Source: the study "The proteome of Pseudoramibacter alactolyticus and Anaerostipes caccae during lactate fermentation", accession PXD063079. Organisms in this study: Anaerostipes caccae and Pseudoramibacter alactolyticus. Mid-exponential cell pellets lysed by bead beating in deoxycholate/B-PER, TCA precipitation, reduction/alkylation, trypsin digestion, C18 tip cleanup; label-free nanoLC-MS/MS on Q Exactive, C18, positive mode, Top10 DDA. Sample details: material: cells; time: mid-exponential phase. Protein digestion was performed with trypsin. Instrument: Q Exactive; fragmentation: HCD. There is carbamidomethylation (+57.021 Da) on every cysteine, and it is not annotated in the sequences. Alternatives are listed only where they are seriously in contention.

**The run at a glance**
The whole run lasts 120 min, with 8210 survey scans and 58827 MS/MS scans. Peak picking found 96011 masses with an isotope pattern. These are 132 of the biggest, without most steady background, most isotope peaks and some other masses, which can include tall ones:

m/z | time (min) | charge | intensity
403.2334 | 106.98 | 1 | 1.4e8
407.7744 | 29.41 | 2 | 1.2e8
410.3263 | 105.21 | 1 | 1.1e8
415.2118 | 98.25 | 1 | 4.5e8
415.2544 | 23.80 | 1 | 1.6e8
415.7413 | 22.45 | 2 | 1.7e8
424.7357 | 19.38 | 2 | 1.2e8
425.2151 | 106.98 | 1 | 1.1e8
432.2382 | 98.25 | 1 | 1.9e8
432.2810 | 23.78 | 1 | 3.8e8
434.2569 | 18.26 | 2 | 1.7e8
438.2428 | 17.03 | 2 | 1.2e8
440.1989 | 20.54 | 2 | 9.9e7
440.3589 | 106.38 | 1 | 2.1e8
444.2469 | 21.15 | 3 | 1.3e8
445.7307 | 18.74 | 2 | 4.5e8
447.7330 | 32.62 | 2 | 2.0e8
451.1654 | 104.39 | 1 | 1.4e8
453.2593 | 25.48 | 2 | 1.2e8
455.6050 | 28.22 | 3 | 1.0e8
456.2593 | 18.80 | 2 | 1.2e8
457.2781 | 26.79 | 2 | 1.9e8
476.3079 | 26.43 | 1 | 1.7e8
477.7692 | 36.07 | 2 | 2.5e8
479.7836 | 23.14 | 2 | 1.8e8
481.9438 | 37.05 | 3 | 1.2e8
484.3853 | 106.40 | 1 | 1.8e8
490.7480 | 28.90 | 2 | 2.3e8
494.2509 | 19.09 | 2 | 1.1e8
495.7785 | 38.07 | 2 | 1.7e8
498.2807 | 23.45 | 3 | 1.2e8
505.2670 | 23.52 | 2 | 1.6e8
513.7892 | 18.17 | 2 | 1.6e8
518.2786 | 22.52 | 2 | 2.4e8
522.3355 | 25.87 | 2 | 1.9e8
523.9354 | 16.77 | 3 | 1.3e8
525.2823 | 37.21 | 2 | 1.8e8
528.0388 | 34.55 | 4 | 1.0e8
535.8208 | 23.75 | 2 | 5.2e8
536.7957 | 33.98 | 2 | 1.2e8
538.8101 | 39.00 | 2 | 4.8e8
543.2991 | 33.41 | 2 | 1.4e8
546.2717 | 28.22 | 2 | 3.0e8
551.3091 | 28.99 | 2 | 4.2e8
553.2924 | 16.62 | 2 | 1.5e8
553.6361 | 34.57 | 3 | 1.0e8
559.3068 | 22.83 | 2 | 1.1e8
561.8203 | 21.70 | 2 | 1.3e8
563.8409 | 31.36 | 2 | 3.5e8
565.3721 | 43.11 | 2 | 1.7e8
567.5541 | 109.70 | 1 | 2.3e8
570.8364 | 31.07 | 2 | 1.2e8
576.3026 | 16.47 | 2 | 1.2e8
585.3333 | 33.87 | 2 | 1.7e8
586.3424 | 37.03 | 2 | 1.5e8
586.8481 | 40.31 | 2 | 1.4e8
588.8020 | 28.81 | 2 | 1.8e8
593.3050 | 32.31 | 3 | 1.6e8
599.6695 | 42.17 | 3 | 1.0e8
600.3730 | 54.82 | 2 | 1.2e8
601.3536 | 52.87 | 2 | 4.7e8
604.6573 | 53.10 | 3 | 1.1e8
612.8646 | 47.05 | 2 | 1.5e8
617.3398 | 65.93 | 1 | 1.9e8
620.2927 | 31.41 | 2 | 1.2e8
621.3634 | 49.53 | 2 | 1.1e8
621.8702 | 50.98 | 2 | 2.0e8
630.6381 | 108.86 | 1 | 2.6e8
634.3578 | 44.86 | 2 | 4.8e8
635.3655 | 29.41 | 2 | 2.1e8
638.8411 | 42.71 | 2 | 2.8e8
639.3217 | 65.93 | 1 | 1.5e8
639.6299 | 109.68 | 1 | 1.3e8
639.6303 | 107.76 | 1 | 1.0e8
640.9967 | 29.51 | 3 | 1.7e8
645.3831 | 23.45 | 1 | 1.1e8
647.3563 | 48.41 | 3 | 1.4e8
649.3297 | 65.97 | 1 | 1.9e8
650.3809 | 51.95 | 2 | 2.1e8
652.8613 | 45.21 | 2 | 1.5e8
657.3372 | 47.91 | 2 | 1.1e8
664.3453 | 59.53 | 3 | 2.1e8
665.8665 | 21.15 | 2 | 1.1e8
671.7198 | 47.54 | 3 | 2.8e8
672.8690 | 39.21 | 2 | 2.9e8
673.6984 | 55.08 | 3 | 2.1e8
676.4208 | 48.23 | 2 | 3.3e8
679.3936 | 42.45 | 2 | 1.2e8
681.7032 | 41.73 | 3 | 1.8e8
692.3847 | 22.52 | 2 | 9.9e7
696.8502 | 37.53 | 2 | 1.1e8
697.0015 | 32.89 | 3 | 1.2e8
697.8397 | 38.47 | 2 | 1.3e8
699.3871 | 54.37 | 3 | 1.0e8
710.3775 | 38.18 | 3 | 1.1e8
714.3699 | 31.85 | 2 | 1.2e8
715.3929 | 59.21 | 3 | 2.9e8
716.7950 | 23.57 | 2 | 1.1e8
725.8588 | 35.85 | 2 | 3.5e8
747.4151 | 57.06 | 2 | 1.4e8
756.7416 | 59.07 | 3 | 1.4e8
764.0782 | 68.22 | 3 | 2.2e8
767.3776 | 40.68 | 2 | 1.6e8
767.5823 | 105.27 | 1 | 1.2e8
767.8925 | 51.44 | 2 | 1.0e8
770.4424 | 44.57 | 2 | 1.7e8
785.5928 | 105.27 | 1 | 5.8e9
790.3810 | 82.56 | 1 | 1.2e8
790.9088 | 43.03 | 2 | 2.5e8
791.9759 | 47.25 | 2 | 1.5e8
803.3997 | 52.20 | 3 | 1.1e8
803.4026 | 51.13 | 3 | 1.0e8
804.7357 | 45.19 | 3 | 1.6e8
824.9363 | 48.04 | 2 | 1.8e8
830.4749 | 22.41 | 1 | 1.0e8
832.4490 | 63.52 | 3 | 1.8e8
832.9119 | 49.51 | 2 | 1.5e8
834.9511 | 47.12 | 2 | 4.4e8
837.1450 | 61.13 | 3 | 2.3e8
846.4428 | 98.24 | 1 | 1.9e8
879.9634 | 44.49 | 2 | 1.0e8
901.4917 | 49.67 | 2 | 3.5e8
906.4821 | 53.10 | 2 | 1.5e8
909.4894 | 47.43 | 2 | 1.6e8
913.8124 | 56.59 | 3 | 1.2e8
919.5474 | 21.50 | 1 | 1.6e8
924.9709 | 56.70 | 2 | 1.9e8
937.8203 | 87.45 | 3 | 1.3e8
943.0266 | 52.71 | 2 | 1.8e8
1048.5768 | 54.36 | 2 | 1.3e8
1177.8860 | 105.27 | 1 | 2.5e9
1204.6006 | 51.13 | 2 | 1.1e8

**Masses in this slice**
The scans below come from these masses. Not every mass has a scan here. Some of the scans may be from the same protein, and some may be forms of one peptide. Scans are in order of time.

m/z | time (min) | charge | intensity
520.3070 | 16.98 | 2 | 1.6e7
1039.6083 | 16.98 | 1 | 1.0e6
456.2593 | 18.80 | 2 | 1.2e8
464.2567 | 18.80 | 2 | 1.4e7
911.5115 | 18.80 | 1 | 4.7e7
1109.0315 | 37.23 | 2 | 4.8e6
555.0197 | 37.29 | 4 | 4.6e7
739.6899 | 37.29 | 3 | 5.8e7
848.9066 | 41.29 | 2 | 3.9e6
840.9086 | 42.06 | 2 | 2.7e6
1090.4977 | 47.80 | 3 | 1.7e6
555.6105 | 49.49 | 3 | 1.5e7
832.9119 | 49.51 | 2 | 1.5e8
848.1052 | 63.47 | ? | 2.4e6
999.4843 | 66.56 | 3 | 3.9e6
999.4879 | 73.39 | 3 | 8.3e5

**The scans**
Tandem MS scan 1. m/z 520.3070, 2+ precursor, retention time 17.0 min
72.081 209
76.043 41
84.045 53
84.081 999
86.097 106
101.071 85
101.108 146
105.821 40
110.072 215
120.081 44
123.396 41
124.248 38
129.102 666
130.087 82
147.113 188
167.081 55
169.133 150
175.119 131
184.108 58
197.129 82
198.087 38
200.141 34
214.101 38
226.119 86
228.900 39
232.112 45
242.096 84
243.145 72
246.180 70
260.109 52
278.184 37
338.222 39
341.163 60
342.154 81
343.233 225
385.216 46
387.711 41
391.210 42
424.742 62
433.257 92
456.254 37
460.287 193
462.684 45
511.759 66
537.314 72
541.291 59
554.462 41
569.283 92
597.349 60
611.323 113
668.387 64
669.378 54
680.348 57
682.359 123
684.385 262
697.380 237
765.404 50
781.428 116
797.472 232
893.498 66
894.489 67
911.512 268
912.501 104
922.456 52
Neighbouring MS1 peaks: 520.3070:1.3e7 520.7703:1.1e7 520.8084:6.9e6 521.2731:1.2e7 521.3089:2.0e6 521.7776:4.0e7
Proposed sequence: KNIFGHPVK
Match probability: 0.99
Ions assigned:
| m/z | ion |
|---|---|
| 72.081 | immonium V |
| 84.081 | immonium K-NH3 |
| 86.097 | immonium L/I |
| 101.108 | a1 |
| 110.072 | immonium H |
| 120.081 | immonium F |
| 129.102 | y1-H2O |
| 130.087 | y1-NH3 |
| 147.113 | y1 |
| 226.119 | b2-NH3 |
| 243.145 | b2 |
| 246.180 | y2 |
| 338.222 | b3-H2O |
| 342.154 | int(FGH) |
| 343.233 | y3 |
| 391.210 | int(GHPV) |
| 456.254 | y8²⁺ |
| 537.314 | y5 |
| 669.378 | a6 |
| 680.348 | b6-NH3 |
| 684.385 | y6 |
| 697.380 | b6 |
| 797.472 | y7 |
| 893.498 | b8 |
| 894.489 | y8-NH3 |
| 911.512 | y8 |

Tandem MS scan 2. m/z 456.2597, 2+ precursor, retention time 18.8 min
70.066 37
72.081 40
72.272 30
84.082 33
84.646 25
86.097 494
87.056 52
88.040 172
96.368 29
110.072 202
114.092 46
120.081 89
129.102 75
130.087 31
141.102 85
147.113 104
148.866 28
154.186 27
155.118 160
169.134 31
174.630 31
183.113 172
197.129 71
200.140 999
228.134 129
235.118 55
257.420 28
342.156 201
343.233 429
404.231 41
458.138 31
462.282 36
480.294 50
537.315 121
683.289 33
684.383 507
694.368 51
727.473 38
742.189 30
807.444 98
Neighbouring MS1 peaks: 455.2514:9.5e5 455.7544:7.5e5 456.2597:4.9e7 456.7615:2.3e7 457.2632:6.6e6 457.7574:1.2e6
Relative to scan 1, this peptide measures about 128.09 Da lighter. Recurring here: that scan's y1, y3, y5 and y6.
Proposed sequence: NIFGHPVK
Match probability: 0.99
Ions assigned:
| m/z | ion |
|---|---|
| 70.066 | immonium P |
| 72.081 | immonium V |
| 84.082 | immonium K-NH3 |
| 86.097 | immonium L/I |
| 87.056 | a1 |
| 110.072 | immonium H |
| 120.081 | immonium F |
| 129.102 | y1-H2O |
| 130.087 | y1-NH3 |
| 147.113 | y1 |
| 169.134 | int(PV-CO) |
| 197.129 | int(PV) |
| 200.140 | a2 |
| 228.134 | b2 |
| 235.118 | int(HP) |
| 342.156 | int(FGH) |
| 343.233 | y3 |
| 462.282 | y4-H2O |
| 480.294 | y4 |
| 537.315 | y5 |
| 684.383 | y6 |

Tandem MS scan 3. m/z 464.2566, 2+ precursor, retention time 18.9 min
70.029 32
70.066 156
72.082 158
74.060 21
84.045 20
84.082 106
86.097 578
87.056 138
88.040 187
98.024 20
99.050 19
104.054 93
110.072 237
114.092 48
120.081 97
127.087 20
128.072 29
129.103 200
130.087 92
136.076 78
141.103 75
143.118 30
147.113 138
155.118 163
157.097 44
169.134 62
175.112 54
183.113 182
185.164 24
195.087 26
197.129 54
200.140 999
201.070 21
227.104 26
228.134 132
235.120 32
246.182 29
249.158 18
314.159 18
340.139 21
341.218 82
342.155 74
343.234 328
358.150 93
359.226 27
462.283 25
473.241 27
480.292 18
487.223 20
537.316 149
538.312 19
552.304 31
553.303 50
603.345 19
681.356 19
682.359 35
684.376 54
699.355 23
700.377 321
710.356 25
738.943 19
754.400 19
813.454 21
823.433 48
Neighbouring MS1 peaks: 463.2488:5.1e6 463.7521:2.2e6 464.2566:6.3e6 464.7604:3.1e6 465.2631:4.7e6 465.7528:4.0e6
Proposed sequence: no reliable match

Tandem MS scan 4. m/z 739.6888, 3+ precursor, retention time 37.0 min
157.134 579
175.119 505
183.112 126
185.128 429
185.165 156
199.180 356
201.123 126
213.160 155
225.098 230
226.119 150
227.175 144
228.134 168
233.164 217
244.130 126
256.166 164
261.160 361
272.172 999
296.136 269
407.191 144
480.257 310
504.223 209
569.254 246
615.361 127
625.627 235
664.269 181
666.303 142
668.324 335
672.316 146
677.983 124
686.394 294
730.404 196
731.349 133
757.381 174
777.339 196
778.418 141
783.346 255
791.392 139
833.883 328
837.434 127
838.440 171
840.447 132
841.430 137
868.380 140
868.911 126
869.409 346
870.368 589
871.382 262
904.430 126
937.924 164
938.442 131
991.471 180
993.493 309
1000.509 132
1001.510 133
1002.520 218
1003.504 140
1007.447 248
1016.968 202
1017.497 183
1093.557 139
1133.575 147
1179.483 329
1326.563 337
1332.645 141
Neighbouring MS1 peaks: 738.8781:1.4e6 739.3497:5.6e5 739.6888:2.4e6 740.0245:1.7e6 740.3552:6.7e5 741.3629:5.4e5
Proposed sequence: AIASHALNIFGDHSDVYACR
Match probability: 0.99
Ions assigned:
| m/z | ion |
|---|---|
| 157.134 | a2 |
| 175.119 | y1 |
| 185.128 | b2 |
| 225.098 | int(SH) |
| 228.134 | int(LN) |
| 233.164 | int(IF-CO) |
| 256.166 | b3 |
| 261.160 | int(IF) |
| 296.136 | int(ASH) |
| 480.257 | b5 |
| 504.223 | y8²⁺ |
| 569.254 | y4 |
| 668.324 | y5 |
| 777.339 | y13²⁺ |
| 778.418 | b8 |
| 783.346 | y6 |
| 833.883 | y14²⁺ |
| 869.409 | y15²⁺ |
| 870.368 | y7 |
| 937.924 | y16²⁺ |
| 1007.447 | y8 |
| 1016.968 | y18²⁺ |
| 1179.483 | y10 |
| 1326.563 | y11 |

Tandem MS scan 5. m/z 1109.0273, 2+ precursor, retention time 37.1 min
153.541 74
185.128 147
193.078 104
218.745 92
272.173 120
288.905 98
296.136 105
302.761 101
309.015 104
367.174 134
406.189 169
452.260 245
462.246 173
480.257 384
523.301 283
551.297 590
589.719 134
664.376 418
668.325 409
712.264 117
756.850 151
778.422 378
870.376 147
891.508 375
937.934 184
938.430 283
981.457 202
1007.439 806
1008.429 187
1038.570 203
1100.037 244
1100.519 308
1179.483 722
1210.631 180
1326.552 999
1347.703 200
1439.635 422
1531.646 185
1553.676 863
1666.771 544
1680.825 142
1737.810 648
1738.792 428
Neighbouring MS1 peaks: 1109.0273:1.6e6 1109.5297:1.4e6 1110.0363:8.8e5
The same neutral mass as scan 4, in a different charge state and at about the same time. Recurring here: that scan's b5, b8, y5, y7, y8, y10, y11 and y16²⁺.
Proposed sequence: AIASHALNIFGDHSDVYACR
Match probability: 0.99
Ions assigned:
| m/z | ion |
|---|---|
| 185.128 | b2 |
| 296.136 | int(ASH) |
| 367.174 | int(ASHA) |
| 406.189 | y3 |
| 452.260 | a5 |
| 462.246 | b5-H2O |
| 480.257 | b5 |
| 523.301 | a6 |
| 551.297 | b6 |
| 664.376 | b7 |
| 668.325 | y5 |
| 778.422 | b8 |
| 870.376 | y7 |
| 891.508 | b9 |
| 937.934 | y16²⁺ |
| 938.430 | y16²⁺+i |
| 981.457 | y17²⁺ |
| 1007.439 | y8 |
| 1038.570 | b10 |
| 1100.037 | prec-H2O²⁺ |
| 1100.519 | prec-NH3²⁺ |
| 1179.483 | y10 |
| 1210.631 | b12 |
| 1326.552 | y11 |
| 1347.703 | b13 |
| 1439.635 | y12 |
| 1553.676 | y13 |
| 1666.771 | y14 |
| 1737.810 | y15 |

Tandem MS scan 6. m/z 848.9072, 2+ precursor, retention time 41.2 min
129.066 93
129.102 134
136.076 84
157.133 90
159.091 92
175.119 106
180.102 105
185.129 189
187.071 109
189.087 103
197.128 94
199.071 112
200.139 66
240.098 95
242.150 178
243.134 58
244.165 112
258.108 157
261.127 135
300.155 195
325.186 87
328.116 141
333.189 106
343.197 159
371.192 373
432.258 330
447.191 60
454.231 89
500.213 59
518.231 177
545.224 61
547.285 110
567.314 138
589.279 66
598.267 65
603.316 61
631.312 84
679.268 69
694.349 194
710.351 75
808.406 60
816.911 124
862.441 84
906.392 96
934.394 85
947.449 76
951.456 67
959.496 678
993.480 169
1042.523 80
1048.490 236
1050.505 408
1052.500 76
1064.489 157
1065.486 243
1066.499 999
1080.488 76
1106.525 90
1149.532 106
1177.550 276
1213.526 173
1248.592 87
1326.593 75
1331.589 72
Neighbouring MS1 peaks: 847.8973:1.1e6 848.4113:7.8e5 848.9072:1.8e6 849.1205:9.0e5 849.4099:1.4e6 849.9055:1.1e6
Proposed sequence: IAGELM(+15.99)P(+15.99)CVFDVSAR
Match probability: 0.70
Ions assigned:
| m/z | ion |
|---|---|
| 157.133 | a2 |
| 175.119 | y1 |
| 185.129 | b2 |
| 240.098 | int(AGE-H2O) |
| 242.150 | b3 |
| 258.108 | int(AGE) |
| 300.155 | int(GEL) |
| 333.189 | y3 |
| 343.197 | a4 |
| 371.192 | b4 |
| 432.258 | y4 |
| 447.191 | int(GELM(+15.99)) |
| 547.285 | y5 |
| 567.314 | b6-CH4SO |
| 598.267 | y10-H2O²⁺ |
| 603.316 | a6 |
| 631.312 | b6 |
| 694.349 | y6 |
| 816.911 | prec-CH4SO²⁺ |
| 1048.490 | y9-H2O |
| 1066.499 | y9 |
| 1149.532 | y10-CH4SO |
| 1213.526 | y10 |

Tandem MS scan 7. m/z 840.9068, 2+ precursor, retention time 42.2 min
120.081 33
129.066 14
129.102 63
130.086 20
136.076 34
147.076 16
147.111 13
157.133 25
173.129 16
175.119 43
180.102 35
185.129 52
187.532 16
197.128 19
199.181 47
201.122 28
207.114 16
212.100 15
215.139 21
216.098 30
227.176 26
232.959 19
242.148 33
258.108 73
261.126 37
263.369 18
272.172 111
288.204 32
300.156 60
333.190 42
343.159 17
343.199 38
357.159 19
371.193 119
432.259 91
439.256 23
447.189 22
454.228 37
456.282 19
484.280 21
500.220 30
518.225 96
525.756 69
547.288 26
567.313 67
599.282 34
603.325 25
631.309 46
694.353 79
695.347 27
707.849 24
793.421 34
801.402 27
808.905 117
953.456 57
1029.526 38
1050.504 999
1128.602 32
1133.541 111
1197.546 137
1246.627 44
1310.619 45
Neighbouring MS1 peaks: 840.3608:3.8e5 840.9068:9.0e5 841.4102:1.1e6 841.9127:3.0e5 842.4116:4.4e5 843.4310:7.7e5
Proposed sequence: IAGELM(+15.99)PCVFDVSAR
Match probability: 0.99
Ions assigned:
| m/z | ion |
|---|---|
| 120.081 | immonium F |
| 129.066 | int(AG) |
| 157.133 | a2 |
| 175.119 | y1 |
| 185.129 | b2 |
| 242.148 | b3 |
| 258.108 | int(AGE) |
| 261.126 | int(LM(+15.99)) |
| 300.156 | int(GEL) |
| 333.190 | y3 |
| 343.199 | a4 |
| 357.159 | int(PCV) |
| 371.193 | b4 |
| 432.259 | y4 |
| 447.189 | int(GELM(+15.99)) |
| 456.282 | a5 |
| 484.280 | b5 |
| 525.756 | y9²⁺ |
| 547.288 | y5 |
| 567.313 | b6-CH4SO |
| 599.282 | y10²⁺ |
| 631.309 | b6 |
| 694.353 | y6 |
| 793.421 | y7 |
| 808.905 | prec-CH4SO²⁺ |
| 953.456 | y8 |
| 1050.504 | y9 |
| 1133.541 | y10-CH4SO |
| 1197.546 | y10 |
| 1246.627 | y11-CH4SO |
| 1310.619 | y11 |

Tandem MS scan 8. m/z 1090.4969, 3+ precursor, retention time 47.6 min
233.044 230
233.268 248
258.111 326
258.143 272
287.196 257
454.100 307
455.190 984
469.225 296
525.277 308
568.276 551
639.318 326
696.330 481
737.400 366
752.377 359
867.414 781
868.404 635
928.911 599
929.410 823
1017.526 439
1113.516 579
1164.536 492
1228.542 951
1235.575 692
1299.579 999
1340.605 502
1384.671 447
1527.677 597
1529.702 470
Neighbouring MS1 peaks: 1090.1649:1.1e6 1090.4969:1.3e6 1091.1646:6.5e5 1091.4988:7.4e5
Proposed sequence: TSHEIQKIEMWDNEDLADM(+15.99)VDYEALEK via the M+1 peak
Match probability: 0.90
Ions assigned:
| m/z | ion |
|---|---|
| 258.143 | y2-H2O |
| 455.190 | b4 |
| 568.276 | b5 |
| 696.330 | b6 |
| 752.377 | y6 |
| 867.414 | y7 |
| 928.911 | b15²⁺ |
| 929.410 | b15²⁺+i |
| 1113.516 | y9 |
| 1164.536 | y10-CH4SO |
| 1228.542 | y10 |
| 1235.575 | y11-CH4SO |
| 1299.579 | y11 |
| 1340.605 | b22²⁺ |
| 1527.677 | y13 |

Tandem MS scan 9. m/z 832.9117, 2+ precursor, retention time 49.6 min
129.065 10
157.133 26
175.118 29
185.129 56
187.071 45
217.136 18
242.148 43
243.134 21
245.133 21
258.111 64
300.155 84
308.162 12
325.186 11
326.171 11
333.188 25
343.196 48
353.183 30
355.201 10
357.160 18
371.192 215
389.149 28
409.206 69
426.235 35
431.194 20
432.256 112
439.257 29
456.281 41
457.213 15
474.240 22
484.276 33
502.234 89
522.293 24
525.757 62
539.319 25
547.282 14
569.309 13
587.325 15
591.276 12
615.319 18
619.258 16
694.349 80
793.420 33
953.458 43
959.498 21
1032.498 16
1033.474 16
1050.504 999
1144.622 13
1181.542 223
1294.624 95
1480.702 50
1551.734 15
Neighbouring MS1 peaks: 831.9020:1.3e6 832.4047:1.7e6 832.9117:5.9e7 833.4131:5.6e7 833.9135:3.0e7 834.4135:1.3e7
Against scan 7, the neutral mass is about 15.99 Da lighter. Shared peaks include scan 7's y3, y4, y5, y6, y7, y8, y9 and y9²⁺. Shifted by that mass, divided by the ion's charge: that scan's b6 to 615.319, y10 to 1181.542, y10²⁺ to 591.276, y11 to 1294.624.
Proposed sequence: IAGELMPCVFDVSAR
Match probability: 0.99
Ions assigned:
| m/z | ion |
|---|---|
| 129.065 | int(AG) |
| 157.133 | a2 |
| 175.118 | y1 |
| 185.129 | b2 |
| 187.071 | int(GE) |
| 217.136 | int(LM-CO) |
| 242.148 | b3 |
| 243.134 | int(EL) |
| 245.133 | int(LM) |
| 258.111 | int(AGE) |
| 300.155 | int(GEL) |
| 333.188 | y3 |
| 343.196 | a4 |
| 353.183 | b4-H2O |
| 357.160 | int(PCV) |
| 371.192 | b4 |
| 431.194 | int(GELM) |
| 432.256 | y4 |
| 456.281 | a5 |
| 484.276 | b5 |
| 525.757 | y9²⁺ |
| 547.282 | y5 |
| 587.325 | a6 |
| 591.276 | y10²⁺ |
| 615.319 | b6 |
| 619.258 | int(PCVFD) |
| 694.349 | y6 |
| 793.420 | y7 |
| 953.458 | y8 |
| 1032.498 | y9-H2O |
| 1033.474 | y9-NH3 |
| 1050.504 | y9 |
| 1181.542 | y10 |
| 1294.624 | y11 |
| 1480.702 | y13 |
| 1551.734 | y14 |

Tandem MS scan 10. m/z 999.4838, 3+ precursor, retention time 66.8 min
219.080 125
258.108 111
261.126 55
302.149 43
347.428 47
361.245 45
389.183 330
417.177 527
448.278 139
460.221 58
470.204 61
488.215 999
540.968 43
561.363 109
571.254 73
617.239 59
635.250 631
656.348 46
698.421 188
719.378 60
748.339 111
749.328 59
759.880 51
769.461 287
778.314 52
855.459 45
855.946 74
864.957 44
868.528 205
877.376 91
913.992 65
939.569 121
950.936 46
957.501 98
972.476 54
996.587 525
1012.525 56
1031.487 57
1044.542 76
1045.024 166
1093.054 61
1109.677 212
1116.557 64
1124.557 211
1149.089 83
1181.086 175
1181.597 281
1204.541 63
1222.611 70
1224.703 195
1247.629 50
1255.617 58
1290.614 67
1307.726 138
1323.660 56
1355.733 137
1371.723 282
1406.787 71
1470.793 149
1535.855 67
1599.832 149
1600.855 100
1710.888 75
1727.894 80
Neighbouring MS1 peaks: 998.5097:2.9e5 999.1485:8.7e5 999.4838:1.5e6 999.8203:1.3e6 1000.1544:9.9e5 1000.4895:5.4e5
Proposed sequence: QTGFAMLCSSSVQEVM(+15.99)DLGAVAHLSTIK
Match probability: 0.90
Ions assigned:
| m/z | ion |
|---|---|
| 258.108 | int(QE) |
| 361.245 | y3 |
| 417.177 | b4-NH3 |
| 448.278 | y4 |
| 488.215 | b5-NH3 |
| 561.363 | y5 |
| 698.421 | y6 |
| 769.461 | y7 |
| 855.459 | y16-H2O²⁺ |
| 855.946 | y16-NH3²⁺ |
| 868.528 | y8 |
| 913.992 | y17²⁺ |
| 939.569 | y9 |
| 957.501 | y18²⁺ |
| 996.587 | y10 |
| 1044.542 | y20²⁺ |
| 1109.677 | y11 |
| 1124.557 | y21²⁺ |
| 1181.086 | y22²⁺ |
| 1181.597 | y22²⁺+i |
| 1224.703 | y12 |
| 1371.723 | y13 |
| 1470.793 | y14 |
| 1535.855 | y15-CH4SO |
| 1599.832 | y15 |
| 1710.888 | y16-NH3 |
| 1727.894 | y16 |

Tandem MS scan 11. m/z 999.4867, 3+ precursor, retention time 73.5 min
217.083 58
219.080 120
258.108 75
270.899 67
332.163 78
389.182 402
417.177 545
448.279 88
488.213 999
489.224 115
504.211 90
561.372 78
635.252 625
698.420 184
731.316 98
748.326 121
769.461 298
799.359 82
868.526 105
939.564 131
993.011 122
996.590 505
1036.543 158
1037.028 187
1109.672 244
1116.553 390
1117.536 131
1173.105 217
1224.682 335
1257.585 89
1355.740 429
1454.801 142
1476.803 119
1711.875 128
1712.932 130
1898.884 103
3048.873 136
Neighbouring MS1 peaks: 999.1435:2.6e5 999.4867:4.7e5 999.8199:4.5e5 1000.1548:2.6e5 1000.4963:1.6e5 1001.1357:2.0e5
Same precursor as scan 10, but 7 min later. A modification may sit on another residue here, which would move the fragments between the two sites. Recurring here: that scan's y4, y6, y7, y8, y9, y10, y11 and y12.
Proposed sequence: QTGFAM(+15.99)LCSSSVQEVMDLGAVAHLSTIK
Match probability: 0.99
Ions assigned:
| m/z | ion |
|---|---|
| 219.080 | int(AM(+15.99)) |
| 258.108 | int(QE) |
| 332.163 | int(AM(+15.99)L) |
| 417.177 | b4-NH3 |
| 448.279 | y4 |
| 488.213 | b5-NH3 |
| 635.252 | b6-NH3 |
| 698.420 | y6 |
| 748.326 | b7-NH3 |
| 769.461 | y7 |
| 868.526 | y8 |
| 939.564 | y9 |
| 993.011 | y19²⁺ |
| 996.590 | y10 |
| 1036.543 | y20²⁺ |
| 1109.672 | y11 |
| 1116.553 | y21²⁺ |
| 1173.105 | y22²⁺ |
| 1224.682 | y12 |
| 1355.740 | y13 |
| 1454.801 | y14 |

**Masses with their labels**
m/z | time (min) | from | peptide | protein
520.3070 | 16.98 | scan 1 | KNIFGHPVK | nifJ
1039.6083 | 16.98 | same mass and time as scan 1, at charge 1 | KNIFGHPVK | nifJ
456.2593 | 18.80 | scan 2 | NIFGHPVK | nifJ
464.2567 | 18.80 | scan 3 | unknown | -
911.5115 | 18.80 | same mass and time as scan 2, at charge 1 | NIFGHPVK | nifJ
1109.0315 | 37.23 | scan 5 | AIASHALNIFGDHSDVYACR | nifJ
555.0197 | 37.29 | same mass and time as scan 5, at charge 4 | AIASHALNIFGDHSDVYACR | nifJ
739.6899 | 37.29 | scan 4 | AIASHALNIFGDHSDVYACR | nifJ
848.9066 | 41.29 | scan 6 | IAGELM(+15.99)P(+15.99)CVFDVSAR (uncertain) | nifJ, if the peptide is right
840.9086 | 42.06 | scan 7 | IAGELM(+15.99)PCVFDVSAR | nifJ
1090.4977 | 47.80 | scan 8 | TSHEIQKIEMWDNEDLADM(+15.99)VDYEALEK via the M+1 peak | nifJ
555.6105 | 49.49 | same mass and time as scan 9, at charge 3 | IAGELMPCVFDVSAR | nifJ
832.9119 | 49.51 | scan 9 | IAGELMPCVFDVSAR | nifJ
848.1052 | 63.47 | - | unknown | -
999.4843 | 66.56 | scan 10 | QTGFAMLCSSSVQEVM(+15.99)DLGAVAHLSTIK | nifJ
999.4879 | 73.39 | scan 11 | QTGFAM(+15.99)LCSSSVQEVMDLGAVAHLSTIK | nifJ

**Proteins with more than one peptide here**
- Scans 1, 2, 4, 5, 7, 8, 9, 10 and 11: 6 peptides of Pyruvate:ferredoxin oxidoreductase (nifJ, B0MBA7, Anaerostipes caccae). These scans cover residues 49-57, 100-162 and 176-202 of its 1174 residues. Scan 6 may belong here too.